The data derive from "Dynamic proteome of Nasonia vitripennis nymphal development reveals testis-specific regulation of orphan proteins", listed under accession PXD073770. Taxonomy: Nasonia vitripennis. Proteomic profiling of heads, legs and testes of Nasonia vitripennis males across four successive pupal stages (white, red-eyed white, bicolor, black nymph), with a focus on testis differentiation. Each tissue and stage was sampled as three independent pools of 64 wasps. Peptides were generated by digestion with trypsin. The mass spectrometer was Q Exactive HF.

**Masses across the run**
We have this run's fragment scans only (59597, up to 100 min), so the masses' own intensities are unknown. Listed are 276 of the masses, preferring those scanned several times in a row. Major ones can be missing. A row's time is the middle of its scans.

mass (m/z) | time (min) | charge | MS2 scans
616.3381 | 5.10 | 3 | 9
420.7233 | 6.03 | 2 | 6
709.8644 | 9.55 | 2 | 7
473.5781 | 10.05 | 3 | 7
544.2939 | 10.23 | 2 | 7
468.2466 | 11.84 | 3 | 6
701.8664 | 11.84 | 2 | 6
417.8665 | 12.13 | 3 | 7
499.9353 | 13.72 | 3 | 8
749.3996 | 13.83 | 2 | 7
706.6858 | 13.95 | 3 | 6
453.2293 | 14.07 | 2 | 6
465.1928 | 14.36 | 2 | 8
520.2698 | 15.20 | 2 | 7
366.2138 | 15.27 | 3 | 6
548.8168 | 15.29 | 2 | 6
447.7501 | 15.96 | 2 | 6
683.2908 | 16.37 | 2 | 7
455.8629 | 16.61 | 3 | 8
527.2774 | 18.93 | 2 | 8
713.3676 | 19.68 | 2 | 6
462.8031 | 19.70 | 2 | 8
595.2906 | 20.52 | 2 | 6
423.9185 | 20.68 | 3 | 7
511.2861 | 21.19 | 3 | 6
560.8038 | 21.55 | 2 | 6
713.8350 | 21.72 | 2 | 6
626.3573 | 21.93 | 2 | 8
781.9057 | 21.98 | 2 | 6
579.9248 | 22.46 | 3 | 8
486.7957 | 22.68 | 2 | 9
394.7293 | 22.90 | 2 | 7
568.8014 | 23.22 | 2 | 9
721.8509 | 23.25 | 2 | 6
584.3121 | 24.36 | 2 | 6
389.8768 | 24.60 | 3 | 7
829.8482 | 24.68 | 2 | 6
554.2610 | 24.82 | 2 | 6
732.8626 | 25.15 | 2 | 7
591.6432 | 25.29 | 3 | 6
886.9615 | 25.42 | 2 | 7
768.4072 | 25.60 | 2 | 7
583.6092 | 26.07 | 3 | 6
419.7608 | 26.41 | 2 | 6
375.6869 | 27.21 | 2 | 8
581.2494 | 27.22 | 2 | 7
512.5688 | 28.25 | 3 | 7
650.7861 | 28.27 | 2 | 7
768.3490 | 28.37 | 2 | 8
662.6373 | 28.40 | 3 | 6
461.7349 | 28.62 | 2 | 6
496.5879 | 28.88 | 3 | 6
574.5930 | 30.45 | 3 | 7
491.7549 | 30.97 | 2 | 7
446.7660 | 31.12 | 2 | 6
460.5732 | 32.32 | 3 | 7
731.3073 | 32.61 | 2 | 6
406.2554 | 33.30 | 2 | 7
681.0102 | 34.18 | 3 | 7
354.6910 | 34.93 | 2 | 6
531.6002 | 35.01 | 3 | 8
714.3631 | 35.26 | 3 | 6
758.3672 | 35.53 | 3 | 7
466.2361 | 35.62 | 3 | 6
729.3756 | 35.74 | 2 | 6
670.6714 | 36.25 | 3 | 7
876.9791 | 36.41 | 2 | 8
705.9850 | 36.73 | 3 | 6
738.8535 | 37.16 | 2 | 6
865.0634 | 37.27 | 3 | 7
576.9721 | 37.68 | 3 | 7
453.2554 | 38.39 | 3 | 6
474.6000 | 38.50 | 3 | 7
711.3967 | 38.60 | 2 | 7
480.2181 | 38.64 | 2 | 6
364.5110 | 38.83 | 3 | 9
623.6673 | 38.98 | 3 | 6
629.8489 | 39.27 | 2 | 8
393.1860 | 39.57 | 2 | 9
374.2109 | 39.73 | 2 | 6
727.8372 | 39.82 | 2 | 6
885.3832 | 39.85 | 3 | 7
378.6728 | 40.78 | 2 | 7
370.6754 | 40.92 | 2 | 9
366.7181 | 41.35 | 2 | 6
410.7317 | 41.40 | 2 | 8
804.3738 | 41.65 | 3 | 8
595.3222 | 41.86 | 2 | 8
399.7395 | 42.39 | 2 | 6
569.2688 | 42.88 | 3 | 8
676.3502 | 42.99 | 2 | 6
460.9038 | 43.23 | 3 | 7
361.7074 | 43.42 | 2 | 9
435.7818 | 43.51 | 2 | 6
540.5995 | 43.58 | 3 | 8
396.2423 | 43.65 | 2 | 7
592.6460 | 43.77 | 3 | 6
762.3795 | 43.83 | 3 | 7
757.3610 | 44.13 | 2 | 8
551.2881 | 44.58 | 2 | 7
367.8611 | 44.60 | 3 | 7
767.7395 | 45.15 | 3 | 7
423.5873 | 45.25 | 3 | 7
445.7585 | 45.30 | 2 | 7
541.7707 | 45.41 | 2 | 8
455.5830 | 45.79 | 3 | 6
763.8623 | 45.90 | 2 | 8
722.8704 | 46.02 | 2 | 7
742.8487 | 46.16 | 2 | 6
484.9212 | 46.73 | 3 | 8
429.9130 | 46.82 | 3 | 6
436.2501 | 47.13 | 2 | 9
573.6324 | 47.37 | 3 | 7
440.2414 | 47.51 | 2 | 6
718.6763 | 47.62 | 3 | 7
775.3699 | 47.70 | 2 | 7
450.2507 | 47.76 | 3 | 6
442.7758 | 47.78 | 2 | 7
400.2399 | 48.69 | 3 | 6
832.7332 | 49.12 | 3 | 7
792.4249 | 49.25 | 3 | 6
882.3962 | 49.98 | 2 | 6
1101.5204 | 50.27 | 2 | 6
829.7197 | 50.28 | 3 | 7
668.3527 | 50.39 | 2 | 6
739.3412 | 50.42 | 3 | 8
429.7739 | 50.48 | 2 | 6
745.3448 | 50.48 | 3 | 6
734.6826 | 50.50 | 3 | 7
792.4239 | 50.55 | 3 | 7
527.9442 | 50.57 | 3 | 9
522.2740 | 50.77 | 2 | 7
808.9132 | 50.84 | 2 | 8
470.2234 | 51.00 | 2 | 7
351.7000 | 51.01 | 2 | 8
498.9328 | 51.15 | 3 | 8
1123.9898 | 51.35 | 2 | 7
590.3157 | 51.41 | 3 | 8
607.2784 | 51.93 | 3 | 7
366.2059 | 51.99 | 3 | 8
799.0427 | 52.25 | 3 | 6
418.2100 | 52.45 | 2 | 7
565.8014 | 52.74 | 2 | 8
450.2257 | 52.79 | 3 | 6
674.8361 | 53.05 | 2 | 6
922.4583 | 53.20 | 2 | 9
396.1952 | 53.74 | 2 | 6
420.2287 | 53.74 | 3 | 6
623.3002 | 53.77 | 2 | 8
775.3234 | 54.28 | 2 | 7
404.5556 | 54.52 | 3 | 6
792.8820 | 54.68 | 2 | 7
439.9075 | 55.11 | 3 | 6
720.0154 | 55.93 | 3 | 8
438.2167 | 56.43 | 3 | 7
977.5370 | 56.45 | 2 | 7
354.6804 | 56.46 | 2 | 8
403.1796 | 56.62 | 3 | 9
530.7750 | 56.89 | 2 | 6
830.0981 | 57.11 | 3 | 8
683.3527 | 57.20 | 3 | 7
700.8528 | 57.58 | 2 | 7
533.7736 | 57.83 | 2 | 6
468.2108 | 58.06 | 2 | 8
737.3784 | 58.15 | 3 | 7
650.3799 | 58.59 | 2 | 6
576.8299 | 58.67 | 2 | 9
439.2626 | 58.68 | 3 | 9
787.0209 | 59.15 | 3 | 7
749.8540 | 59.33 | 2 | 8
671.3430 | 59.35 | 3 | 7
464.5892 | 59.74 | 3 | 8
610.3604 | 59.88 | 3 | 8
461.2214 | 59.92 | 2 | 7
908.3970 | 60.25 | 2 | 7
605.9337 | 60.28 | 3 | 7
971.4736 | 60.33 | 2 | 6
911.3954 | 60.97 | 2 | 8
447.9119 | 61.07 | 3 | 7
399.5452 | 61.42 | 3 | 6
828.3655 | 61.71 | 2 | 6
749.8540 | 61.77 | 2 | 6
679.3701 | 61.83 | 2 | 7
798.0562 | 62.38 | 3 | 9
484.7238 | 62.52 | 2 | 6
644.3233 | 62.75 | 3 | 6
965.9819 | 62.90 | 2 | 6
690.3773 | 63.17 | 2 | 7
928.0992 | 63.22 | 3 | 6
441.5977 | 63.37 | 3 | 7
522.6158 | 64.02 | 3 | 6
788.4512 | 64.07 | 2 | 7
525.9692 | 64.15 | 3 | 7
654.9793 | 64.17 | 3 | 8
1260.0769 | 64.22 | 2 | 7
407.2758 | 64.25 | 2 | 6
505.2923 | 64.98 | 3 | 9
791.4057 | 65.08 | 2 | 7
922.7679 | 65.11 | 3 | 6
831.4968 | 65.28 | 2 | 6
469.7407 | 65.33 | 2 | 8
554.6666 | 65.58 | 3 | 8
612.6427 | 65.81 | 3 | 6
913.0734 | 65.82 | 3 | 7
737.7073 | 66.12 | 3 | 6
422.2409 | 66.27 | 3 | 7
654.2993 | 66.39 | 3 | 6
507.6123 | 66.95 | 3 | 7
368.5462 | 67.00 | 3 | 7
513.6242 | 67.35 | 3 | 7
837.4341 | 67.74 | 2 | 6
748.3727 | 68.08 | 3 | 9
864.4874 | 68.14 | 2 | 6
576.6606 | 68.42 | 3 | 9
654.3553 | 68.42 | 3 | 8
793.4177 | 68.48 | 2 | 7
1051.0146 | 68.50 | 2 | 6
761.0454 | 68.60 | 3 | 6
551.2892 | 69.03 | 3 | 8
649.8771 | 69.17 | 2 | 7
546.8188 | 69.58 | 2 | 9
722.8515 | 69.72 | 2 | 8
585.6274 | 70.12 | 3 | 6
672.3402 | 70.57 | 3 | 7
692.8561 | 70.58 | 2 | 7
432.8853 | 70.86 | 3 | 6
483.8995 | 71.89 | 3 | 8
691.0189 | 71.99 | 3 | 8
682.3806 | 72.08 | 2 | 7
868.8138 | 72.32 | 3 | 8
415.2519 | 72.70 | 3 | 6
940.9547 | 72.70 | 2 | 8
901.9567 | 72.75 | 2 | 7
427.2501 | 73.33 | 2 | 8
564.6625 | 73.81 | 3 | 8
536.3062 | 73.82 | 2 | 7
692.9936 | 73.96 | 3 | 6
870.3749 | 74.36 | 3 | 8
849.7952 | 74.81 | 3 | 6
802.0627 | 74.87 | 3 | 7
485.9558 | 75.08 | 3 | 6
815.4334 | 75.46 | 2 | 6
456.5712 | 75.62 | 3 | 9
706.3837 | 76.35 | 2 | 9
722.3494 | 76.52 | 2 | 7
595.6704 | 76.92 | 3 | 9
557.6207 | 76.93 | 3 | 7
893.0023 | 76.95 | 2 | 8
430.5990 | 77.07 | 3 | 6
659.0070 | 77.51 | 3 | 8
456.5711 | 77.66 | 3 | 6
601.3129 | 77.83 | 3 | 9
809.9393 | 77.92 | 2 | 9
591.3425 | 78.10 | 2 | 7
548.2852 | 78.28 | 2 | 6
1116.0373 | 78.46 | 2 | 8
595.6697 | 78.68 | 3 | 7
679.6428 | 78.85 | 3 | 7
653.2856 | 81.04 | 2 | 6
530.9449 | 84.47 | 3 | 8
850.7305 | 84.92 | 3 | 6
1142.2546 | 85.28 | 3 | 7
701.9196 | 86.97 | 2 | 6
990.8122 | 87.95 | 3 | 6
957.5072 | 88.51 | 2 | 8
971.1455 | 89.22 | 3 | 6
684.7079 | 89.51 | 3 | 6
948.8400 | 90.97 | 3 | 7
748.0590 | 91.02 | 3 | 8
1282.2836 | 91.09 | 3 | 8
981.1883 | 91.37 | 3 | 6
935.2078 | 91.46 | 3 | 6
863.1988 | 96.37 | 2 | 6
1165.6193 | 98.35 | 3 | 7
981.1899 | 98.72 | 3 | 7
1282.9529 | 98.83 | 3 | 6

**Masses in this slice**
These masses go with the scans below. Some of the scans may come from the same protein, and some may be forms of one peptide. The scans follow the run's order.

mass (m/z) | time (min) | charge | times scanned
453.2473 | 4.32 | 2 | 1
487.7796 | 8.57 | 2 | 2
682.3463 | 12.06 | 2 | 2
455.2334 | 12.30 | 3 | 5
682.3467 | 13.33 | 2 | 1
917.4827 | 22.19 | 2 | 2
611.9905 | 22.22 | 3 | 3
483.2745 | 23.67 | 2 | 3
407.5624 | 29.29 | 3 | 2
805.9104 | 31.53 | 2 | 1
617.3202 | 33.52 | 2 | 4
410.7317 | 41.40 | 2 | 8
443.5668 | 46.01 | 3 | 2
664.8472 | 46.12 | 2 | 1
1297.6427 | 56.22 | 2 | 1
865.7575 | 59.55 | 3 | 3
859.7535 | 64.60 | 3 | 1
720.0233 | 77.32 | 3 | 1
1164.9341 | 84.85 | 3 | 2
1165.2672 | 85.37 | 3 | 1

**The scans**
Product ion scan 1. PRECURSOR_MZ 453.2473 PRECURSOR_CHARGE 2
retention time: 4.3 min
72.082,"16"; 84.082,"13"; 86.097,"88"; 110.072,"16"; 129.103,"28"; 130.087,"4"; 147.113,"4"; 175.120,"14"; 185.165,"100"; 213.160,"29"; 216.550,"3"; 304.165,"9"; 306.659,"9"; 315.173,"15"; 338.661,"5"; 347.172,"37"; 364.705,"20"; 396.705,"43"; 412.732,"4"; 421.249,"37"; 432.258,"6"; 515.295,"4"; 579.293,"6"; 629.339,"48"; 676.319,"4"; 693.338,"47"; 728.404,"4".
Fragment assignments:
mz,ion
175.120,y1 +R
304.165,y2 +E
432.258,y3 +K
579.293,y4 +M[Oxidation]
693.338,y5 +N
347.172,y5++
396.705,y6++ +V
213.160,b2 +IV
515.295,y4-CH4SO
629.339,y5-CH4SO
676.319,y5-NH3
315.173,y5-CH4SO++
338.661,y5-NH3++
728.404,y6-CH4SO
364.705,y6-CH4SO++
185.165,a2
421.249,p-CH4SO++
72.082,Imm-V
84.082,Imm-K-NH3
86.097,Imm-L/I
Top candidate: IVNM[Oxidation]KER
Certainty: firm
Other contenders: none found

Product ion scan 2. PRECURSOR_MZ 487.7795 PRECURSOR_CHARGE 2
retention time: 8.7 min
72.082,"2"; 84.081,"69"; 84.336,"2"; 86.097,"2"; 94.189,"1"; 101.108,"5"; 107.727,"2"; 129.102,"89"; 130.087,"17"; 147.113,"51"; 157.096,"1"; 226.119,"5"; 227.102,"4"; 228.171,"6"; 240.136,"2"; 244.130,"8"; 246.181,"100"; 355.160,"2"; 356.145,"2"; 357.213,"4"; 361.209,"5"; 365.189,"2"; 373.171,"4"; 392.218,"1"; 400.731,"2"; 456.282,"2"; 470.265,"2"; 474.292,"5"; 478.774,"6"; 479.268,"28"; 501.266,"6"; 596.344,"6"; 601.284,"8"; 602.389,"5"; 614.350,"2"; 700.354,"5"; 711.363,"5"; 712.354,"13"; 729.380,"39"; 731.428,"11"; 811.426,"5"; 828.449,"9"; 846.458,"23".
Fragment assignments:
mz,ion
147.113,y1 +K
246.181,y2 +V
361.209,y3 +D
474.292,y4 +L
602.389,y5 +K
731.428,y6 +E
846.458,y7 +D
244.130,b2 +KD
373.171,b3 +E
501.266,b4 +K
614.350,b5 +L
729.380,b6 +D
365.189,b6++
828.449,b7 +V
129.102,y1-H2O
130.087,y1-NH3
228.171,y2-H2O
456.282,y4-H2O
357.213,y6-H2O++
226.119,b2-H2O
227.102,b2-NH3
355.160,b3-H2O
356.145,b3-NH3
596.344,b5-H2O
711.363,b6-H2O
712.354,b6-NH3
811.426,b7-NH3
101.108,a1
478.774,p-H2O++
479.268,p-NH3++
72.082,Imm-V
84.081,Imm-K-NH3
86.097,Imm-L/I
Top candidate: KDEKLDVK
Certainty: firm
Other contenders: none found

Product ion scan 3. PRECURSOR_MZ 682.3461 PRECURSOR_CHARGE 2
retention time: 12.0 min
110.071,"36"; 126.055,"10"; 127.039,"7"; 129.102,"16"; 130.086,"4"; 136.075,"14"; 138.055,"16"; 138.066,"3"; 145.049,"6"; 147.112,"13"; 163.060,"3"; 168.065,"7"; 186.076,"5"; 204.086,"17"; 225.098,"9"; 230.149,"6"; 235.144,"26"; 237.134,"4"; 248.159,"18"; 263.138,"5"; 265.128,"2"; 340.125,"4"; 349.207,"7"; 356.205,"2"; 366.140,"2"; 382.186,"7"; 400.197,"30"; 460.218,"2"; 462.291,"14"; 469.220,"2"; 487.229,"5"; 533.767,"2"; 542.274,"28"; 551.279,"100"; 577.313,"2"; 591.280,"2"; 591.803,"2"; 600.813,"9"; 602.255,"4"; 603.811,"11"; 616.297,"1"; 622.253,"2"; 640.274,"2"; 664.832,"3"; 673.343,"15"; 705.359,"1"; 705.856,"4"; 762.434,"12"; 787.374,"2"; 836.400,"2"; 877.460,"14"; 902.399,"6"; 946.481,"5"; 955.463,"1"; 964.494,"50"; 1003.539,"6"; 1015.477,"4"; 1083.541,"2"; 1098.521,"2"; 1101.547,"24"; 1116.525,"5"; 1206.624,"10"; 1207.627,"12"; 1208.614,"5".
Fragment assignments:
mz,ion
147.112,y1 +K
248.159,y2 +T
349.207,y3 +T
462.291,y4 +L
577.313,y5 +D
762.434,y7 +GK
877.460,y8 +D
964.494,y9 +S
1101.547,y10 +H
551.279,y10++
600.813,y11++ +V
263.138,b2 +YV
400.197,b3 +H
487.229,b4 +S
602.255,b5 +D
787.374,b7 +GK
902.399,b8 +D
1015.477,b9 +L
1116.525,b10 +T
129.102,y1-H2O
130.086,y1-NH3
230.149,y2-H2O
946.481,y9-H2O
1083.541,y10-H2O
542.274,y10-H2O++
591.803,y11-H2O++
382.186,b3-H2O
469.220,b4-H2O
1098.521,b10-H2O
235.144,a2
673.343,p-H2O++
225.098,internal HS
237.134,internal VH
340.125,internal HSD
110.071,Imm-H
136.075,Imm-Y
Top candidate: YVHSDGKDLTTK
Certainty: firm
Other contenders: none found

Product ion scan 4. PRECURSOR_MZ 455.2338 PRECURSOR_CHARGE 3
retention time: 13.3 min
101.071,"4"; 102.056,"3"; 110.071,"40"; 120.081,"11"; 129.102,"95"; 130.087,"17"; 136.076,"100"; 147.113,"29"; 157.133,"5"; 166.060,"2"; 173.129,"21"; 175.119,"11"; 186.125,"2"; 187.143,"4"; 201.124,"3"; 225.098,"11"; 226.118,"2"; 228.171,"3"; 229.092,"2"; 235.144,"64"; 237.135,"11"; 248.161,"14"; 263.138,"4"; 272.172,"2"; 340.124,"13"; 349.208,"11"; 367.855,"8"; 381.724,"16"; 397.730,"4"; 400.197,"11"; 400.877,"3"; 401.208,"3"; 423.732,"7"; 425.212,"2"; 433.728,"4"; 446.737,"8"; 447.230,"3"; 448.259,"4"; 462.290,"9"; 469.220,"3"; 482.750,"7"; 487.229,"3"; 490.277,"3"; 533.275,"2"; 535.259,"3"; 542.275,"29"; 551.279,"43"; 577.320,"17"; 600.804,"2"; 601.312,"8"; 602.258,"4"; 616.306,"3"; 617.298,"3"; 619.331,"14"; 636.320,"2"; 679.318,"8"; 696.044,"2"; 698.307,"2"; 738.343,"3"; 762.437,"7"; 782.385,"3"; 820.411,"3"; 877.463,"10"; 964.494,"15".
The same neutral mass as scan 3, in a different charge state. Shared peaks include scan 3's y2, y3, y4, y5, y7, y8, y9 and y10++.
Fragment assignments:
mz,ion
147.113,y1 +K
248.161,y2 +T
349.208,y3 +T
462.290,y4 +L
577.320,y5 +D
762.437,y7 +GK
381.724,y7++
877.463,y8 +D
964.494,y9 +S
482.750,y9++
551.279,y10++ +H
367.855,y10+++
400.877,y11+++ +V
263.138,b2 +YV
400.197,b3 +H
487.229,b4 +S
602.258,b5 +D
129.102,y1-H2O
130.087,y1-NH3
542.275,y10-H2O++
469.220,b4-H2O
235.144,a2
186.125,internal GK
225.098,internal HS
237.135,internal VH
340.124,internal HSD
110.071,Imm-H
136.076,Imm-Y
401.208,y11+++ isotope
Top candidate: YVHSDGKDLTTK
Certainty: firm
Other contenders: none found

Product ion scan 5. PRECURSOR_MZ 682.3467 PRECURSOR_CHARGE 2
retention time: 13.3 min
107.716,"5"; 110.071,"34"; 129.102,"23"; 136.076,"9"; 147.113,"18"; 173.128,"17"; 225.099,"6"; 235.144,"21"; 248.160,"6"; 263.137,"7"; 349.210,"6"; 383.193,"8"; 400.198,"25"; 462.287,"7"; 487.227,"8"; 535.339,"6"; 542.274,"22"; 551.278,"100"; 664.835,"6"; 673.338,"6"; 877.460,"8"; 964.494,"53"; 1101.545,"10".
The same neutral mass as scan 4, at another charge and at about the same time. Recurring here: scan 4's b4, y1, y2, y3, y4, y8, y9 and y10++.
Fragment assignments:
mz,ion
147.113,y1 +K
248.160,y2 +T
349.210,y3 +T
462.287,y4 +L
877.460,y8
964.494,y9 +S
1101.545,y10 +H
551.278,y10++
263.137,b2 +YV
400.198,b3 +H
487.227,b4 +S
129.102,y1-H2O
542.274,y10-H2O++
235.144,a2
673.338,p-H2O++
225.099,internal HS
110.071,Imm-H
136.076,Imm-Y
Top candidate: YVHSDGKDLTTK
Certainty: firm
Other contenders: none found

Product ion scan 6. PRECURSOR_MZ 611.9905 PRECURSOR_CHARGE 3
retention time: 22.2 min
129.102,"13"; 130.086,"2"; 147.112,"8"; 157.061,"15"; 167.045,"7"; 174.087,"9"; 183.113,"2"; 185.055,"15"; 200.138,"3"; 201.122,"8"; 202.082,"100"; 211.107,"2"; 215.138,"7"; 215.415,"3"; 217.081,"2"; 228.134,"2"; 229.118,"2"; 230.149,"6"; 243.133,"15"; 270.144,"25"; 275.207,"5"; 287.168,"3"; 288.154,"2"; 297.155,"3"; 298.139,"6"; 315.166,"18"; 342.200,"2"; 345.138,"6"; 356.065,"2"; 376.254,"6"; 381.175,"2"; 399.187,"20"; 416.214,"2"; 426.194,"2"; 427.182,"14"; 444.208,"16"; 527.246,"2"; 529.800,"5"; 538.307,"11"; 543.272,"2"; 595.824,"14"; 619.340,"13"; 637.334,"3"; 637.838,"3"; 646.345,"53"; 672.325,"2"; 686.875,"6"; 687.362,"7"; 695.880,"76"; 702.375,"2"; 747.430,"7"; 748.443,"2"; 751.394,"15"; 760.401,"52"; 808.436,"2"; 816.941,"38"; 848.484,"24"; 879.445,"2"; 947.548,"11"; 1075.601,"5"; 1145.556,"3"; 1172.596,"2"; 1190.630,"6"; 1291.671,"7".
Fragment assignments:
mz,ion
147.112,y1 +K
275.207,y2 +K
376.254,y3 +T
619.340,y6 +GGE
747.430,y7 +K
848.484,y8 +T
947.548,y9 +V
1075.601,y10 +Q
538.307,y10++
1190.630,y11 +D
595.824,y11++
1291.671,y12 +T
646.345,y12++
695.880,y13++ +V
760.401,y14++ +E
816.941,y15++ +L
202.082,b2 +SN
315.166,b3 +L
444.208,b4 +E
543.272,b5 +V
129.102,y1-H2O
130.086,y1-NH3
529.800,y10-NH3++
637.334,y12-H2O++
637.838,y12-NH3++
686.875,y13-H2O++
687.362,y13-NH3++
751.394,y14-H2O++
808.436,y15-NH3++
185.055,b2-NH3
297.155,b3-H2O
298.139,b3-NH3
426.194,b4-H2O
427.182,b4-NH3
174.087,a2
287.168,a3
416.214,a4
183.113,internal VT-H2O
200.138,internal NL-CO
201.122,internal VT
211.107,internal EV-H2O
215.138,internal LE-CO
217.081,internal TD
228.134,internal NL
229.118,internal EV
230.149,internal TK
243.133,internal LE
342.200,internal LEV
345.138,internal TDQ
Top candidate: SNLEVTDQVTKGGETKK
Certainty: firm
Other contenders: none found

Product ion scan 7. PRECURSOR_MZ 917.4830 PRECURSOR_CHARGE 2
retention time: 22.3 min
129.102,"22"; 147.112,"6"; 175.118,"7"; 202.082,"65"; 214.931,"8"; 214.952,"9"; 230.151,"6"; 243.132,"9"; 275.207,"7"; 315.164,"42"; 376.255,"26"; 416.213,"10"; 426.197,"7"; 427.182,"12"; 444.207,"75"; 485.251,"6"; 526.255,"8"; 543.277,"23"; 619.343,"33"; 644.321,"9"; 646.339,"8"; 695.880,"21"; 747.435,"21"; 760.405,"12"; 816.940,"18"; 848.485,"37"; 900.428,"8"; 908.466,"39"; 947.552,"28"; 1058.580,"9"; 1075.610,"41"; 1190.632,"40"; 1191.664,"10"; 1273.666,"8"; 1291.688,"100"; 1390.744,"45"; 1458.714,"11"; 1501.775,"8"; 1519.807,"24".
Same neutral mass as scan 6, in a different charge state and at about the same time. The peaks in common include scan 6's y9, y10, y11, y12, y12++, y13++, y14++ and y15++.
Fragment assignments:
mz,ion
147.112,y1 +K
275.207,y2 +K
376.255,y3 +T
619.343,y6 +GGE
747.435,y7 +K
848.485,y8 +T
947.552,y9 +V
1075.610,y10 +Q
1190.632,y11 +D
1291.688,y12 +T
646.339,y12++
1390.744,y13 +V
695.880,y13++
1519.807,y14 +E
760.405,y14++
816.940,y15++ +L
202.082,b2 +SN
315.164,b3 +L
444.207,b4 +E
543.277,b5 +V
644.321,b6 +T
1458.714,b14
129.102,y1-H2O
1058.580,y10-NH3
1273.666,y12-H2O
1501.775,y14-H2O
426.197,b4-H2O
427.182,b4-NH3
526.255,b5-NH3
416.213,a4
908.466,p-H2O++
230.151,internal TK
243.132,internal LE
Top candidate: SNLEVTDQVTKGGETKK
Certainty: firm
Other contenders: none found

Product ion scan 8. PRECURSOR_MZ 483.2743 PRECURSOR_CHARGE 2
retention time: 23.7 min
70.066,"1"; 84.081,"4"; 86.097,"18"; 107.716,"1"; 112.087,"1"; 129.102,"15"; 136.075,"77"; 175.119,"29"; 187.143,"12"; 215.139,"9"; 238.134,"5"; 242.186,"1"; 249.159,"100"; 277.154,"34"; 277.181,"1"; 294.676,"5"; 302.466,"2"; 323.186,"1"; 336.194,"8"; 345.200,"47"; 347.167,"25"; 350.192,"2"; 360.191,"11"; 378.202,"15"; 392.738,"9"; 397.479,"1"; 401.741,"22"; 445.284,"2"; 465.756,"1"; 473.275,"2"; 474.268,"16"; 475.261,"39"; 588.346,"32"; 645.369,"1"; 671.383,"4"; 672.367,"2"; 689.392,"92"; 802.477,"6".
Fragment assignments:
mz,ion
175.119,y1 +R
347.167,y3 +GD
475.261,y4 +K
238.134,y4++
588.346,y5 +L
294.676,y5++
689.392,y6 +T
345.200,y6++
802.477,y7 +L
401.741,y7++
277.154,b2 +YL
378.202,b3 +T
671.383,y6-H2O
672.367,y6-NH3
336.194,y6-H2O++
392.738,y7-H2O++
360.191,b3-H2O
473.275,b4-H2O
249.159,a2
474.268,p-H2O++
187.143,internal LT-CO
215.139,internal LT
242.186,internal LK
84.081,Imm-K-NH3
86.097,Imm-L/I
112.087,Imm-R-NH3
136.075,Imm-Y
Top candidate: YLTLKGDR
Certainty: firm
Other contenders: none found

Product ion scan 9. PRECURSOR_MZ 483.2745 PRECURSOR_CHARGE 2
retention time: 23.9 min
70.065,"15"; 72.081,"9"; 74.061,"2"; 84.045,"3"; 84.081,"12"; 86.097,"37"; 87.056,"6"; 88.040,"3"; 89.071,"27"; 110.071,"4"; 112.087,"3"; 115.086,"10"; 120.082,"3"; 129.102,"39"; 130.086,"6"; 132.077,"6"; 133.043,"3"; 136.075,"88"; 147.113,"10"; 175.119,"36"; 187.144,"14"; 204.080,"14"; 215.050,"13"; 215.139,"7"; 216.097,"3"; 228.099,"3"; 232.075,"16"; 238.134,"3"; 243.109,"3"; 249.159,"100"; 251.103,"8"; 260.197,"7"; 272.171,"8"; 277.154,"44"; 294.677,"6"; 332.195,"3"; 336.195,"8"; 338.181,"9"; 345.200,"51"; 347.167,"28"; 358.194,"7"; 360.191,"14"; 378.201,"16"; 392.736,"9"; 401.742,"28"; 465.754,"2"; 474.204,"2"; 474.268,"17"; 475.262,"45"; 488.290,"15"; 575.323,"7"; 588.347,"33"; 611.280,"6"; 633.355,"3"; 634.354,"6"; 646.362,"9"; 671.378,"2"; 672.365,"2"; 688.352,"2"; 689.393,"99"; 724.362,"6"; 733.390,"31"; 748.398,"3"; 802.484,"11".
The same precursor as scan 8 and at about the same time. Shared peaks include scan 8's y4, y4++, y5, y5++, y6, y6++, y7 and y7++.
Fragment assignments:
mz,ion
175.119,y1 +R
347.167,y3 +GD
475.262,y4 +K
238.134,y4++
588.347,y5 +L
294.677,y5++
689.393,y6 +T
345.200,y6++
802.484,y7 +L
401.742,y7++
277.154,b2 +YL
378.201,b3 +T
671.378,y6-H2O
672.365,y6-NH3
336.195,y6-H2O++
392.736,y7-H2O++
360.191,b3-H2O
249.159,a2
474.268,p-H2O++
187.144,internal LT-CO
215.139,internal LT
74.061,Imm-T
84.081,Imm-K-NH3
86.097,Imm-L/I
88.040,Imm-D
112.087,Imm-R-NH3
136.075,Imm-Y
Top candidate: YLTLKGDR
Certainty: firm
Other contenders: none found

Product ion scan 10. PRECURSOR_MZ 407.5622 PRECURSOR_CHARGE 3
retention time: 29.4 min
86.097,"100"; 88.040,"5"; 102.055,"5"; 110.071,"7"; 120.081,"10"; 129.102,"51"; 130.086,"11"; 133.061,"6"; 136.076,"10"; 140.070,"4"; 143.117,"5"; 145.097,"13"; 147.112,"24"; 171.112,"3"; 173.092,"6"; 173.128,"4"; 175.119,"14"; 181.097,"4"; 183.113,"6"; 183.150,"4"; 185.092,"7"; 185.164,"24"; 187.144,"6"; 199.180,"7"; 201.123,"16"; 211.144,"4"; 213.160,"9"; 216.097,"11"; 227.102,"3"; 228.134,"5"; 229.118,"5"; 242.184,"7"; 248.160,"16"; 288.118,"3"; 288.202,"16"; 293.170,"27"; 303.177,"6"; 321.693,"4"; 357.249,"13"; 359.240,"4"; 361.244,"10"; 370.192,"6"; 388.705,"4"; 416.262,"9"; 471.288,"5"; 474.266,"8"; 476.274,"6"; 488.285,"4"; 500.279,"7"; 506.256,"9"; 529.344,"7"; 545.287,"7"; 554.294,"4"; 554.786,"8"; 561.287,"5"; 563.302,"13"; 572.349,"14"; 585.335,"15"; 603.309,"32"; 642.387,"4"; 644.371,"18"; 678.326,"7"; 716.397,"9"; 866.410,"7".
Fragment assignments:
mz,ion
147.112,y1 +K
248.160,y2 +T
361.244,y3 +I
476.274,y4 +D
563.302,y5 +S
678.326,y6 +D
866.410,y8 +ST
554.294,y10++ +KI
242.184,b2 +IK
129.102,y1-H2O
130.086,y1-NH3
545.287,y5-H2O
86.097,Imm-L/I
88.040,Imm-D
Top candidate: IKISTDSDITK
Certainty: firm
Other contenders: none found

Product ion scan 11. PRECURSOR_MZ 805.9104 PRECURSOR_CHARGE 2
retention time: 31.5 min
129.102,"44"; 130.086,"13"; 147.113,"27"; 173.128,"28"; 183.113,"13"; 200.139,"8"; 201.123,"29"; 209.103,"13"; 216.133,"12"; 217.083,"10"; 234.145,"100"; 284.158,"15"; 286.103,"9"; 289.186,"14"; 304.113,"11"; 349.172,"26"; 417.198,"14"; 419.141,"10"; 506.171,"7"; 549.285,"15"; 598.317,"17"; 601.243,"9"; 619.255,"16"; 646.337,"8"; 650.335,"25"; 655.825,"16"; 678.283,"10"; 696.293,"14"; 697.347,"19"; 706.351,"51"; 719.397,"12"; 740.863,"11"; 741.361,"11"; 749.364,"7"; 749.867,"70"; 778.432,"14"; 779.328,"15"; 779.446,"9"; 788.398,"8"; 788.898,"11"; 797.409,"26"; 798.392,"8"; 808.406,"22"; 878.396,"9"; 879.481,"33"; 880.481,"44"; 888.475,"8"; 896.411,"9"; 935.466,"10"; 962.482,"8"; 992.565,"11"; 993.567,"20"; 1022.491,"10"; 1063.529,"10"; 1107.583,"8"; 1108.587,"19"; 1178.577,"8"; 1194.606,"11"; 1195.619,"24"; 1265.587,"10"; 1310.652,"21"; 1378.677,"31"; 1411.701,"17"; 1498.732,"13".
Fragment assignments:
mz,ion
147.113,y1 +K
234.145,y2 +S
349.172,y3 +D
549.285,y5 +SI
650.335,y6 +T
778.432,y7 +K
879.481,y8 +T
992.565,y9 +I
1107.583,y10 +D
1194.606,y11 +S
749.364,y14++ +STD
201.123,b2 +IS
417.198,b4 +TD
619.255,b6 +SD
129.102,y1-H2O
130.086,y1-NH3
216.133,y2-H2O
697.347,y13-NH3++
740.863,y14-NH3++
183.113,b2-H2O
284.158,b3-H2O
601.243,b6-H2O
173.128,a2
797.409,p-NH3++
217.083,internal TD
286.103,internal STD-H2O
304.113,internal STD
419.141,internal TDSD
741.361,y14-NH3++ isotope
Top candidate: ISTDSDITKTSIDSK
Certainty: firm
Other contenders: none found

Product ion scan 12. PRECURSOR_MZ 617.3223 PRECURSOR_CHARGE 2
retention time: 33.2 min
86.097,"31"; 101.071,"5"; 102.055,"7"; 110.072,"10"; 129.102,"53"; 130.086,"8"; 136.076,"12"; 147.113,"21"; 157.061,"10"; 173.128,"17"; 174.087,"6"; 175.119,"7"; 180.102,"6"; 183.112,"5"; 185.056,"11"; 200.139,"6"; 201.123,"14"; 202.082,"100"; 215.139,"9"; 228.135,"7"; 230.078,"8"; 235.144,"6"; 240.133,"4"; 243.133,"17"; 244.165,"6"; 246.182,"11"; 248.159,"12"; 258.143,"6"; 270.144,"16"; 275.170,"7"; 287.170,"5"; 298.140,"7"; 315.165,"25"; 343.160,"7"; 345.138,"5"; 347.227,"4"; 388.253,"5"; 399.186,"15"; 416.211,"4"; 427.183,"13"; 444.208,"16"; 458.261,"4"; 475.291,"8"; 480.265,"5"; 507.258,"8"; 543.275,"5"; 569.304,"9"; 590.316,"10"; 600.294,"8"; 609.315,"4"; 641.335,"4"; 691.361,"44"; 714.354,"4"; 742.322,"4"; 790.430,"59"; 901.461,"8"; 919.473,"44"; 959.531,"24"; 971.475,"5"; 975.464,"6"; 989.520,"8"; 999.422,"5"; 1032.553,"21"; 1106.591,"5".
Relative to scan 6, the neutral mass is about 600.32 Da lighter. Shared peaks include scan 6's b2, b3, b4, b5 and y1. Moved by the same mass: scan 6's y8 to 248.159 (y2 here), y9 to 347.227 (y3 here), y10 to 475.291 (y4 here), y11 to 590.316 (y5 here), y12 to 691.361 (y6 here).
Fragment assignments:
mz,ion
147.113,y1 +K
248.159,y2 +T
347.227,y3 +V
475.291,y4 +Q
590.316,y5 +D
691.361,y6 +T
790.430,y7 +V
919.473,y8 +E
1032.553,y9 +L
202.082,b2 +SN
315.165,b3 +L
444.208,b4 +E
543.275,b5 +V
129.102,y1-H2O
130.086,y1-NH3
458.261,y4-NH3
901.461,y8-H2O
185.056,b2-NH3
298.140,b3-NH3
427.183,b4-NH3
742.322,b7-NH3
174.087,a2
287.170,a3
416.211,a4
173.128,internal VT-CO
183.112,internal VT-H2O
200.139,internal NL-CO
201.123,internal VT
215.139,internal LE-CO
228.135,internal NL
243.133,internal LE
343.160,internal DQV
345.138,internal TDQ
86.097,Imm-L/I
101.071,Imm-Q
102.055,Imm-E
Top candidate: SNLEVTDQVTK
Certainty: firm
Other contenders: none found

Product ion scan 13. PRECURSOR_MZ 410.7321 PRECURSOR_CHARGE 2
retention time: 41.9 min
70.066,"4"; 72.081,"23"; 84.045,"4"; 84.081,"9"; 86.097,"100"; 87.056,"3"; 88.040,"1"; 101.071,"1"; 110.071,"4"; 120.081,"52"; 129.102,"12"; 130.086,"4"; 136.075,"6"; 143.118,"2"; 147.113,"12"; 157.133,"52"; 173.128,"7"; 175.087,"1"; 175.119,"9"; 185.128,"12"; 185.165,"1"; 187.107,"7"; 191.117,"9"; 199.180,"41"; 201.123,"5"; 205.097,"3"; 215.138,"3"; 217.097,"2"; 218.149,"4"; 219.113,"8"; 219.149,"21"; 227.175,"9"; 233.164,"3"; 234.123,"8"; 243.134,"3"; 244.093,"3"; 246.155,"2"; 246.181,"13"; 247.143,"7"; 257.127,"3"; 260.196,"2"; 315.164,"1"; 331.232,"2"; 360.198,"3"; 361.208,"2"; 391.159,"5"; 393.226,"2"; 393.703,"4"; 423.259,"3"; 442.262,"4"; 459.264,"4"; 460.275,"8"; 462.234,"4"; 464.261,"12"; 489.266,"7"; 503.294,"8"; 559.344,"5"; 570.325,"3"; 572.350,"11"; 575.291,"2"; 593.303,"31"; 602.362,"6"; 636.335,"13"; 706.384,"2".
Fragment assignments:
mz,ion
147.113,y1 +K
246.181,y2 +V
361.208,y3 +D
489.266,y5 +GA
636.335,y6 +F
185.128,b2 +AI
129.102,y1-H2O
130.086,y1-NH3
157.133,a2
205.097,internal FG
244.093,internal GAD
391.159,internal FGAD
72.081,Imm-V
84.081,Imm-K-NH3
86.097,Imm-L/I
88.040,Imm-D
120.081,Imm-F
Top candidate: AIFGADVK
Certainty: firm
Other contenders: none found

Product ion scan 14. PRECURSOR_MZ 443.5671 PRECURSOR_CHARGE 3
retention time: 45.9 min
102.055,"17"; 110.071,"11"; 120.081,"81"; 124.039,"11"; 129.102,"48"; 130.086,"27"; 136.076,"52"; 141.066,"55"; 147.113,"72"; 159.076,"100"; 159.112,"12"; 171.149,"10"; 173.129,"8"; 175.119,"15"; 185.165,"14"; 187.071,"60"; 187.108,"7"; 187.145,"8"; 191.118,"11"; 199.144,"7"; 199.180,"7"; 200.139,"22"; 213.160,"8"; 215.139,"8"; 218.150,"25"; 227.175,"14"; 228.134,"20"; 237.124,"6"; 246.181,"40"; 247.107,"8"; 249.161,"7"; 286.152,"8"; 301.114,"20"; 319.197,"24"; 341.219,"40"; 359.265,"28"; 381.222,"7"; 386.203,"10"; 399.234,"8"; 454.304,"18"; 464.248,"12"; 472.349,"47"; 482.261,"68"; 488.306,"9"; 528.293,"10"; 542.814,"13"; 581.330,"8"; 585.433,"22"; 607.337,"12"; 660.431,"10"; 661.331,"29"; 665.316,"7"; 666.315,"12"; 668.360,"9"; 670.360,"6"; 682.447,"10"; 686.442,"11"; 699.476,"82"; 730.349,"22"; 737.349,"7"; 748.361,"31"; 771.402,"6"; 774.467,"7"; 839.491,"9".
Fragment assignments:
mz,ion
147.113,y1 +K
218.150,y2 +A
319.197,y3 +T
482.261,y4 +Y
581.330,y5 +V
668.360,y6 +S
286.152,b2 +ER
399.234,b3 +L
661.331,b5 +FD
748.361,b6 +S
129.102,y1-H2O
130.086,y1-NH3
200.139,y2-H2O
464.248,y4-H2O
381.222,b3-H2O
191.118,b3-H2O++
528.293,b4-H2O
730.349,b6-H2O
102.055,a1
120.081,Imm-F
136.076,Imm-Y
Top candidate: ERLFDSVYTAK
Certainty: firm
Other contenders: none found

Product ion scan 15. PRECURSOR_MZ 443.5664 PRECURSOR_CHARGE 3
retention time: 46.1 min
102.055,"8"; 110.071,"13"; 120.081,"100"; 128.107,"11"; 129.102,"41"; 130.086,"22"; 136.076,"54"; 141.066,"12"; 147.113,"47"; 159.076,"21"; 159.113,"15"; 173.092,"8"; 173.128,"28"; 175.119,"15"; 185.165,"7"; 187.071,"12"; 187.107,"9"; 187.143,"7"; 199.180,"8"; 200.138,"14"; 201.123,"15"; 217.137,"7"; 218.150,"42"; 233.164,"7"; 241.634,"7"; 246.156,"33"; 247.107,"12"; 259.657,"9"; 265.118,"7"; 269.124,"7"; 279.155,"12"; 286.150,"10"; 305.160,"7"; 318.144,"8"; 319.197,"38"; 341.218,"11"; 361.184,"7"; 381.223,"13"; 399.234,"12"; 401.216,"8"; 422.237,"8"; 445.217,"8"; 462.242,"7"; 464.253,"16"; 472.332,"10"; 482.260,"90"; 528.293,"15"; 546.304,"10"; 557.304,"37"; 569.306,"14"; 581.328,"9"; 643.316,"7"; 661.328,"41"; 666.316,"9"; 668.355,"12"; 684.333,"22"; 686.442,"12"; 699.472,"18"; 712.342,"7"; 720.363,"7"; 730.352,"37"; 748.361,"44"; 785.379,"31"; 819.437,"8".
Same precursor as scan 14 and at about the same time. Shared peaks include that scan's b5, b6, y1, y2, y3, y4, y5 and y6.
Fragment assignments:
mz,ion
147.113,y1 +K
218.150,y2 +A
319.197,y3 +T
482.260,y4 +Y
241.634,y4++
581.328,y5 +V
668.355,y6 +S
286.150,b2 +ER
399.234,b3 +L
546.304,b4 +F
661.328,b5 +D
748.361,b6 +S
129.102,y1-H2O
130.086,y1-NH3
200.138,y2-H2O
201.123,y2-NH3
464.253,y4-H2O
269.124,b2-NH3
381.223,b3-H2O
528.293,b4-H2O
643.316,b5-H2O
730.352,b6-H2O
102.055,a1
720.363,a6
159.113,internal SV-CO
173.092,internal TA
187.107,internal SV
247.107,internal YT-H2O
265.118,internal YT
120.081,Imm-F
136.076,Imm-Y
Top candidate: ERLFDSVYTAK
Certainty: firm
Other contenders: none found

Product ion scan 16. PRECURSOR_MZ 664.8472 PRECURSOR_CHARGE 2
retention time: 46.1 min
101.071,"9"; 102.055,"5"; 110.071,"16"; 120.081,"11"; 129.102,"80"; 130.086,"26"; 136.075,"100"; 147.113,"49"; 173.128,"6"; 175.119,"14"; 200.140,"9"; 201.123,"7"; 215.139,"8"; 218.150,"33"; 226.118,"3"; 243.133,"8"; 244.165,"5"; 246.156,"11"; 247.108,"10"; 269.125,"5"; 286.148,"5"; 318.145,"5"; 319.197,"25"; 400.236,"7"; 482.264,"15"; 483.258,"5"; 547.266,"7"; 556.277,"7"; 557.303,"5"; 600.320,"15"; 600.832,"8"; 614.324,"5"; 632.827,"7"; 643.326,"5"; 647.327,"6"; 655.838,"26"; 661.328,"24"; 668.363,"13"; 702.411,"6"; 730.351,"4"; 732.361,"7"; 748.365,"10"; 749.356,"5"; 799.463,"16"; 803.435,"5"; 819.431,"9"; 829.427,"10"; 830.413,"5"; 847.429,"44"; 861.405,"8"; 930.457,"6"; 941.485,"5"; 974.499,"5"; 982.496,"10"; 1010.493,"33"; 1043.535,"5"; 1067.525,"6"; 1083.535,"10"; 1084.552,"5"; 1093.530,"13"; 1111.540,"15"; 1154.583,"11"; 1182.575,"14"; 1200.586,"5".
Same neutral mass as scan 14, in a different charge state and at about the same time. Shared peaks include scan 14's b2, b5, b6, y1, y2, y3, y4 and y6.
Fragment assignments:
mz,ion
147.113,y1 +K
218.150,y2 +A
319.197,y3 +T
482.264,y4 +Y
668.363,y6 +SV
930.457,y8 +FD
1043.535,y9 +L
600.320,y10++ +R
286.148,b2 +ER
661.328,b5 +LFD
748.365,b6 +S
847.429,b7 +V
1010.493,b8 +Y
1111.540,b9 +T
556.277,b9++
1182.575,b10 +A
129.102,y1-H2O
130.086,y1-NH3
200.140,y2-H2O
201.123,y2-NH3
269.125,b2-NH3
643.326,b5-H2O
730.351,b6-H2O
829.427,b7-H2O
830.413,b7-NH3
1093.530,b9-H2O
547.266,b9-H2O++
102.055,a1
819.431,a7
982.496,a8
1154.583,a10
655.838,p-H2O++
120.081,Imm-F
136.075,Imm-Y
Top candidate: ERLFDSVYTAK
Certainty: firm
Other contenders: none found

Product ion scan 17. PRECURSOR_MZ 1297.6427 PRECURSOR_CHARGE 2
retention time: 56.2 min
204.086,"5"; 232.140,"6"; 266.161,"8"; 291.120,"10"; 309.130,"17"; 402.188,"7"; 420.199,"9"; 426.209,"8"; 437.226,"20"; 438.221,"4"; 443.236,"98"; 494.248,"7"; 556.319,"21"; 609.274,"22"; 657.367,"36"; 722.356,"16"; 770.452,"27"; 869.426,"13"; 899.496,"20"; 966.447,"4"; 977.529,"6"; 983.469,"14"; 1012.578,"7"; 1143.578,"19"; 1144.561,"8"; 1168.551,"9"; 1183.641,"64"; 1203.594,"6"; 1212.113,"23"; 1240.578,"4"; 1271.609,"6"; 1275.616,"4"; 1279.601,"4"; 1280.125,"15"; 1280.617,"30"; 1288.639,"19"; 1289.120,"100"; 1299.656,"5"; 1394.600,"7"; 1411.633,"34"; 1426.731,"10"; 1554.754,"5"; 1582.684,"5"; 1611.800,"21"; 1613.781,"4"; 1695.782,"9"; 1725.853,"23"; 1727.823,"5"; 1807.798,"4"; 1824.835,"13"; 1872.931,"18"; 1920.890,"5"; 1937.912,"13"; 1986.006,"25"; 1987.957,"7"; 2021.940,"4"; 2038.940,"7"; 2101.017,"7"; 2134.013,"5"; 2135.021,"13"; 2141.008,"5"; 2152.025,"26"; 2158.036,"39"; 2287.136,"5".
Fragment assignments:
mz,ion
232.140,y2 +GR
443.236,y4 +PN
556.319,y5 +L
657.367,y6 +T
770.452,y7 +I
899.496,y8 +E
1012.578,y9 +I
1183.641,y11 +GN
1426.731,y13 +QD
1611.800,y15 +GQ
1725.853,y16 +N
1872.931,y17 +F
1986.006,y18 +L
2101.017,y19 +D
2158.036,y20 +G
1143.578,y21++ +K
1212.113,y22++ +H
309.130,b3 +GNH
437.226,b4 +K
494.248,b5 +G
609.274,b6 +D
722.356,b7 +L
869.426,b8 +F
983.469,b9 +N
1168.551,b11 +GQ
1411.633,b13 +QD
1582.684,b15 +GN
1695.782,b16 +I
1824.835,b17 +E
1937.912,b18 +I
2038.940,b19 +T
2152.025,b20 +L
426.209,y4-NH3
2141.008,y20-NH3
1203.594,y22-NH3++
291.120,b3-H2O
420.199,b4-NH3
966.447,b9-NH3
1394.600,b13-NH3
1807.798,b17-NH3
1920.890,b18-NH3
2021.940,b19-NH3
2134.013,b20-H2O
2135.021,b20-NH3
1288.639,p-H2O++
1289.120,p-NH3++
266.161,internal HK
Top candidate: GNHKGDLFNGQQDGNIEITLPNGR
Certainty: firm
Other contenders: none found

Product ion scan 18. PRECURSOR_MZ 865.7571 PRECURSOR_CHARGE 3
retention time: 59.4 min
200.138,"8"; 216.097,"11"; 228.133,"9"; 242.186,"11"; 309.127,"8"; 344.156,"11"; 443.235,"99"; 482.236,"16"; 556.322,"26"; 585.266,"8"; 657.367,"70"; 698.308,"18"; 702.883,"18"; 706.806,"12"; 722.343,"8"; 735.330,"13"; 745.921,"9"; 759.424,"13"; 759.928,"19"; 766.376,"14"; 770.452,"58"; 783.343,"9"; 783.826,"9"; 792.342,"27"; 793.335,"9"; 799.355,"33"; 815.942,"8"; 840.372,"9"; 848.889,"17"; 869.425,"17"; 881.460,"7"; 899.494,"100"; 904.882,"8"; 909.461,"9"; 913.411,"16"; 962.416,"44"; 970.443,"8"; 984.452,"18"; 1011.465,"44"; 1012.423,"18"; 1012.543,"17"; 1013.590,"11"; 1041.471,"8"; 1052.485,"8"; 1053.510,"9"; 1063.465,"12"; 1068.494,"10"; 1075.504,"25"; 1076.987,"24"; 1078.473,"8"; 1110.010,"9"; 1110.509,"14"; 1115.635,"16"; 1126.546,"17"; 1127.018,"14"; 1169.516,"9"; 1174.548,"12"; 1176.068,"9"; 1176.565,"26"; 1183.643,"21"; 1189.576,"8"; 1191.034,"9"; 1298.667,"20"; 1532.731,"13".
Compared with scan 17, the neutral mass is about 0.98 Da heavier. Shared peaks include scan 17's b3, b8, y4, y5, y6, y7, y8 and y11. Shifted by that mass: scan 17's b9 to 984.452, b11 to 1169.516.
Fragment assignments:
mz,ion
443.235,y4
556.322,y5 +L
657.367,y6 +T
770.452,y7 +I
899.494,y8 +E
1183.643,y11 +GNI
1298.667,y12 +D
309.127,b3 +GNH
869.425,b8
984.452,b9 +N[Deamidated]
1041.471,b10 +G
1169.516,b11 +Q
585.266,b11++
706.806,b13++ +QD
735.330,b14++ +G
792.342,b15++ +N
848.889,b16++ +I
913.411,b17++ +E
698.308,b13-NH3++
783.343,b15-H2O++
783.826,b15-NH3++
840.372,b16-NH3++
904.882,b17-NH3++
1011.465,b19-H2O++
1068.494,b20-NH3++
200.138,internal NI-CO
228.133,internal NI
Top candidate: GNHKGDLFN[Deamidated]GQQDGNIEITLPNGR
Certainty: firm
Other contenders: none found

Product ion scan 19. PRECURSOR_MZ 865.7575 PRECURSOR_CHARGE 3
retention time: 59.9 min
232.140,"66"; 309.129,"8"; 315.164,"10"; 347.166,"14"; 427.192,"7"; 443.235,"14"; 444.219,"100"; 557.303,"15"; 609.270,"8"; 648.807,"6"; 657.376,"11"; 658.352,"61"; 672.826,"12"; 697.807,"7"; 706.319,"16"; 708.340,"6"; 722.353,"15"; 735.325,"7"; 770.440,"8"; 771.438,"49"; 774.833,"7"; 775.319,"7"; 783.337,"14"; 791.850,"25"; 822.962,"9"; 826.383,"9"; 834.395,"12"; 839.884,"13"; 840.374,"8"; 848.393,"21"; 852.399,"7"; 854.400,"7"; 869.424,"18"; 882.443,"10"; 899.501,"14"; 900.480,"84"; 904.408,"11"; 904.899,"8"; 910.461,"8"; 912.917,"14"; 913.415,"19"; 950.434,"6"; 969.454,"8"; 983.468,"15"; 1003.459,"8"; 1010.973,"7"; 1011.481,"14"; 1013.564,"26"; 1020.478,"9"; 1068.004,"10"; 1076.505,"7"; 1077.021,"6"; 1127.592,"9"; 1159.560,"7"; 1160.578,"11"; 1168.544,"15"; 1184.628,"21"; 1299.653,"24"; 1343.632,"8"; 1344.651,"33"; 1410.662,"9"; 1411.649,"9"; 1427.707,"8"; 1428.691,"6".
Relative to scan 17, this peptide measures about 0.98 Da heavier. The peaks in common include that scan's b3, b6, b7, b8, b9, b11, b13 and y2. Moved by the same mass: that scan's y4 to 444.219, y5 to 557.303, y6 to 658.352, y7 to 771.438, y8 to 900.480.
Fragment assignments:
mz,ion
232.140,y2 +GR
347.166,y3 +N[Deamidated]
444.219,y4 +P
557.303,y5 +L
658.352,y6 +T
771.438,y7 +I
900.480,y8 +E
1013.564,y9 +I
1127.592,y10 +N
1184.628,y11 +G
1299.653,y12 +D
1427.707,y13 +Q
309.129,b3 +GNH
609.270,b6 +KGD
722.353,b7 +L
869.424,b8 +F
983.468,b9 +N
1168.544,b11 +GQ
648.807,b12++ +Q
1411.649,b13 +D
706.319,b13++
791.850,b15++ +GN
848.393,b16++ +I
912.917,b17++ +E
969.454,b18++ +I
427.192,y4-NH3
1410.662,y13-NH3
852.399,b8-NH3
697.807,b13-NH3++
783.337,b15-NH3++
839.884,b16-NH3++
904.408,b17-NH3++
1010.973,b19-H2O++
1011.481,b19-NH3++
1068.004,b20-NH3++
913.415,b17++ isotope
Top candidate: GNHKGDLFNGQQDGNIEITLPN[Deamidated]GR
Certainty: firm
Other contenders: none found

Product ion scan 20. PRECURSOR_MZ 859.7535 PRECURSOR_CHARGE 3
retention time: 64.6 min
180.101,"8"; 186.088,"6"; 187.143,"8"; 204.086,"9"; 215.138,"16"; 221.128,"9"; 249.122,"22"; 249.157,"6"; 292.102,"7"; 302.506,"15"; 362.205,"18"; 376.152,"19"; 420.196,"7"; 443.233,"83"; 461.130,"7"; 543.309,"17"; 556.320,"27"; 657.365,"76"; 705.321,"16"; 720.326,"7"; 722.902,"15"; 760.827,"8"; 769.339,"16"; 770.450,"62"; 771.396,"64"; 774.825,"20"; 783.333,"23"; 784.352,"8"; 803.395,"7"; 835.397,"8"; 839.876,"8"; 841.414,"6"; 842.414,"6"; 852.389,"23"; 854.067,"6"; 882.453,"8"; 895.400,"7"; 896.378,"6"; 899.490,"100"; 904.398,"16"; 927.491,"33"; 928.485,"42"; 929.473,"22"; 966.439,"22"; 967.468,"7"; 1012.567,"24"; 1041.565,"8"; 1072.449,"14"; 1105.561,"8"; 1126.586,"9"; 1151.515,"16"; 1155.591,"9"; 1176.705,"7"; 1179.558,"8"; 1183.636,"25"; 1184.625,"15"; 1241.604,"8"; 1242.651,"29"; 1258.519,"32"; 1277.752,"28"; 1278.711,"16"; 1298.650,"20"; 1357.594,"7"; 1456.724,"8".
Against scan 17, the neutral mass is about 17.03 Da lighter. Recurring here: that scan's y4, y5, y6, y7, y8, y9 and y11. Shifted by that mass: scan 17's b3 to 292.102, b4 to 420.196, b7 to 705.321, b8 to 852.389, b9 to 966.439.
Fragment assignments:
mz,ion
443.233,y4
556.320,y5 +L
657.365,y6 +T
770.450,y7 +I
899.490,y8 +E
1012.567,y9 +I
1183.636,y11 +GN
1298.650,y12 +D
292.102,b3 +GN[Ammonia-loss]H
420.196,b4 +K
705.321,b7 +GDL
852.389,b8 +F
966.439,b9 +N
1151.515,b11 +GQ
783.333,b15++
839.876,b16++ +I
904.398,b17++ +E
882.453,y8-NH3
774.825,b15-NH3++
895.400,b17-H2O++
854.067,p-NH3+++
186.088,internal GQ
187.143,internal IT-CO
215.138,internal IT
Top candidate: GN[Ammonia-loss]HKGDLFNGQQDGNIEITLPNGR
Certainty: fair
Other contenders: none found

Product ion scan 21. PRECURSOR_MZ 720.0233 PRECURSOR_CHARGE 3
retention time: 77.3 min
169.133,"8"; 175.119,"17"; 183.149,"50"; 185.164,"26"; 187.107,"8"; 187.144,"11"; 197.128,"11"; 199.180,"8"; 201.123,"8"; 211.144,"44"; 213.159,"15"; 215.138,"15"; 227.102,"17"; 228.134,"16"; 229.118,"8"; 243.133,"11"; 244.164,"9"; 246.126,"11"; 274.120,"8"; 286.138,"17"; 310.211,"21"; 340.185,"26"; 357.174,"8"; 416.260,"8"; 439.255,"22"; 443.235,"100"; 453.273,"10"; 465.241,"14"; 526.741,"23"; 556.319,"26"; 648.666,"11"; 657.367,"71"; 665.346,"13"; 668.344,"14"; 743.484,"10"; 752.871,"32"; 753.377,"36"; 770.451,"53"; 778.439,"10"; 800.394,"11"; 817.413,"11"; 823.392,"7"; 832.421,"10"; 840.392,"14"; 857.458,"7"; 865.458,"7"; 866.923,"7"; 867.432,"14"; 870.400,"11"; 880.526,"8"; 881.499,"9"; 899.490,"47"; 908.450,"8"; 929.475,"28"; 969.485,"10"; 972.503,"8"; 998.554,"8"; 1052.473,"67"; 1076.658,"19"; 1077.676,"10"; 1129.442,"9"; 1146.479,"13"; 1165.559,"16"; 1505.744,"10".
Relative to scan 17, this peptide measures about 436.22 Da lighter. The peaks in common include scan 17's y4, y5, y6, y7 and y8. Shifted by that mass: scan 17's b7 to 286.138 (b3 here), b15 to 1146.479 (b11 here).
Fragment assignments:
mz,ion
175.119,y1 +R
443.235,y4 +PNG
556.319,y5 +L
657.367,y6 +T
770.451,y7 +I
899.490,y8 +E
286.138,b3 +GDL
1146.479,b11
357.174,internal NIE
Top candidate: GDLFNGQQDGNIEITLPNGR
Certainty: good
Other contenders: none found
Further peaks fit a co-eluting peptide: IVPIVEPEILPDGDHDLQR, charge 3, m/z 719.05; its peaks: b2 213.159, b3 310.211, y3 416.260, y5 668.344, y7 840.392, y9 1052.473, y10 1165.559

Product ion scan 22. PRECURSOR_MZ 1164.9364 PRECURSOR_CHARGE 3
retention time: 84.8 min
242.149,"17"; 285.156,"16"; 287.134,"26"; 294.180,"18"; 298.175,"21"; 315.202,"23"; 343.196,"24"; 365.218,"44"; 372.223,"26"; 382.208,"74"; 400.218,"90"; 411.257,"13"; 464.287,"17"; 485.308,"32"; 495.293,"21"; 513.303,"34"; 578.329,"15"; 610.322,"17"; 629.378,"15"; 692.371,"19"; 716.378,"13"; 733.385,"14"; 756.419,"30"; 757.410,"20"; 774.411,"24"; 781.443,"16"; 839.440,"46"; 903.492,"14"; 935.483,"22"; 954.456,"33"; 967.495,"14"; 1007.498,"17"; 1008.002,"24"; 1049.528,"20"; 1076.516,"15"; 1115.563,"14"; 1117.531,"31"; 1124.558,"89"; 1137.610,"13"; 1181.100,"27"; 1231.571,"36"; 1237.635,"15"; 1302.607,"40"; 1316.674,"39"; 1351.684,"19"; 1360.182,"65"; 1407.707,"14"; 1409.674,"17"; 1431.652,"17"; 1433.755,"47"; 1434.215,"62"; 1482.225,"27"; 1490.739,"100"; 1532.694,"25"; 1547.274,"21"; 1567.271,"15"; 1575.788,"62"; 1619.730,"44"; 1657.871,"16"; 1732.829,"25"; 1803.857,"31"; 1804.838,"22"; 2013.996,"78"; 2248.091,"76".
Fragment assignments:
mz,ion
294.180,y2 +FK
365.218,y3 +A
464.287,y4 +V
578.329,y5 +N
692.371,y6 +N
839.440,y7 +F
954.456,y8 +D
1117.531,y9 +Y
1231.571,y10 +N
1302.607,y11 +A
1431.652,y12 +E
1532.694,y13 +T
1619.730,y14 +S
1732.829,y15 +L
1803.857,y16 +A
2013.996,y18 +PI
1007.498,y18++
2248.091,y20 +PH
1124.558,y20++
1181.100,y21++ +I
1237.635,y22++ +L
1316.674,y24++ +GT
1360.182,y25++ +S
1490.739,y27++ +NF
1547.274,y28++ +I
1575.788,y29++ +G
343.196,b4
400.218,b5 +G
513.303,b6 +I
774.411,b8 +NF
1351.684,y25-NH3++
1482.225,y27-NH3++
1567.271,y29-NH3++
382.208,b5-H2O
495.293,b6-H2O
610.322,b7-NH3
1115.563,b12-NH3
315.202,a4
372.223,a5
485.308,a6
242.149,internal ALG
285.156,internal GIN
629.378,internal PHPIAL
1008.002,y18++ isotope
Top candidate: SAALGINFSGTLIPHPIALSTEANYDFNNVAFK
Certainty: firm
Other contenders: none found

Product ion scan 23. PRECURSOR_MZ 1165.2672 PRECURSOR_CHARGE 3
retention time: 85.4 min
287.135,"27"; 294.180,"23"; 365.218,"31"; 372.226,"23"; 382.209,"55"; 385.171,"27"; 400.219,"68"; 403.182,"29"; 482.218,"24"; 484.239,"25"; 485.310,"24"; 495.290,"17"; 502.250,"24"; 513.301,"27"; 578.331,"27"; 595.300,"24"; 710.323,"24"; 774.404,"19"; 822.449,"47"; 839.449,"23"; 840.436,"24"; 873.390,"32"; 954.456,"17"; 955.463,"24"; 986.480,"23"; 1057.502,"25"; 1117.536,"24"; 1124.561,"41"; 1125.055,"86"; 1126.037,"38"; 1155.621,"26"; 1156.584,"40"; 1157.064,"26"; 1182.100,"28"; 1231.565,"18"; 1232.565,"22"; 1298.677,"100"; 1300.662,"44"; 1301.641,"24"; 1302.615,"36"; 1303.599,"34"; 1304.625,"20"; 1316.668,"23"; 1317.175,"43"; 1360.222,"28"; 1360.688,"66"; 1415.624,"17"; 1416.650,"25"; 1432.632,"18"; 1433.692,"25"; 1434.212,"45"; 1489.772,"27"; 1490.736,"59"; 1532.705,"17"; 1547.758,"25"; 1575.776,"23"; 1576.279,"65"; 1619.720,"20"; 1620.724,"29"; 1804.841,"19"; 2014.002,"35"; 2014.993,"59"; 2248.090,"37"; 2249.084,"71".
Relative to scan 22, this peptide measures about 0.99 Da heavier. Shared peaks include scan 22's b6, b8, y2, y3, y5, y7, y8 and y9. Shifted by that mass: that scan's y10 to 1232.565, y11 to 1303.599, y12 to 1432.632, y14 to 1620.724, y16 to 1804.841.
Fragment assignments:
mz,ion
294.180,y2 +FK
365.218,y3 +A
578.331,y5 +NV
839.449,y7 +FN
954.456,y8 +D
1117.536,y9 +Y
1232.565,y10 +N[Deamidated]
1303.599,y11 +A
1432.632,y12 +E
1620.724,y14 +ST
1804.841,y16 +AL
2014.993,y18 +PI
2249.084,y20 +PH
1125.055,y20++
1317.175,y24++
1360.688,y25++ +S
1434.212,y26++ +F
1547.758,y28++ +IN
1576.279,y29++ +G
400.219,b5
513.301,b6 +I
774.404,b8 +NF
1415.624,y12-NH3
382.209,b5-H2O
495.290,b6-H2O
372.226,a5
485.310,a6
Top candidate: SAALGINFSGTLIPHPIALSTEAN[Deamidated]YDFNNVAFK
Certainty: fair
Other contenders: SAALGINFSGTLIPHPIALSTEANYDFN[Deamidated]NVAFK [speculative]
Same sequence; the site is what is uncertain.

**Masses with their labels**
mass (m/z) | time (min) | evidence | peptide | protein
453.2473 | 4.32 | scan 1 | IVNM[Oxidation]KER | Apolipophorins (A0A7M7G5E8)
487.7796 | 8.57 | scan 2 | KDEKLDVK | Apolipophorins (A0A7M7G5E8)
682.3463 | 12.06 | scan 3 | YVHSDGKDLTTK | Apolipophorins (A0A7M7G5E8)
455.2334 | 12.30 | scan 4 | YVHSDGKDLTTK | Apolipophorins (A0A7M7G5E8)
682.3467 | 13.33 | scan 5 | YVHSDGKDLTTK | Apolipophorins (A0A7M7G5E8)
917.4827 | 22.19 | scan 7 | SNLEVTDQVTKGGETKK | Apolipophorins (A0A7M7G5E8)
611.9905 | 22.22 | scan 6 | SNLEVTDQVTKGGETKK | Apolipophorins (A0A7M7G5E8)
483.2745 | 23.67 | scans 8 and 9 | YLTLKGDR | Apolipophorins (A0A7M7G5E8)
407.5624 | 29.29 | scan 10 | IKISTDSDITK | Apolipophorins (A0A7M7G5E8)
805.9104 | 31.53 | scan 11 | ISTDSDITKTSIDSK | Apolipophorins (A0A7M7G5E8)
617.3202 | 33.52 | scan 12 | SNLEVTDQVTK | Apolipophorins (A0A7M7G5E8)
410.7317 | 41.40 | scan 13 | AIFGADVK | Apolipophorins (A0A7M7G5E8)
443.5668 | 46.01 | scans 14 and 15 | ERLFDSVYTAK | Apolipophorins (A0A7M7G5E8)
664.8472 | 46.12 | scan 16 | ERLFDSVYTAK | Apolipophorins (A0A7M7G5E8)
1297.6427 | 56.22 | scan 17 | GNHKGDLFNGQQDGNIEITLPNGR | Apolipophorins (A0A7M7G5E8)
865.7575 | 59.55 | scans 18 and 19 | GNHKGDLFNGQQDGNIEITLPN[Deamidated]GR | Apolipophorins (A0A7M7G5E8)
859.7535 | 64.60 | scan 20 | GN[Ammonia-loss]HKGDLFNGQQDGNIEITLPNGR (uncertain) | Apolipophorins (A0A7M7G5E8), if the peptide is right
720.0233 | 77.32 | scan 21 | GDLFNGQQDGNIEITLPNGR | Apolipophorins (A0A7M7G5E8)
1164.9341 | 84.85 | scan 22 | SAALGINFSGTLIPHPIALSTEANYDFNNVAFK | Apolipophorins (A0A7M7G5E8)
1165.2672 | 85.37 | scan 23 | SAALGINFSGTLIPHPIALSTEAN[Deamidated]YDFNNVAFK (site uncertain) | Apolipophorins (A0A7M7G5E8)

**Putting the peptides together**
- Scans 1, 2, 3, 4, 5, 6, 7, 8, 9, 10, 11, 12, 13, 14, 15, 16, 17, 18, 19, 21, 22 and 23: 13 peptides of Apolipophorins (100120378, A0A7M7G5E8). These scans cover residues 1495-1511, 1527-1558, 1563-1623 and 1638-1670 of its 3385 residues. Scan 20 may belong here too.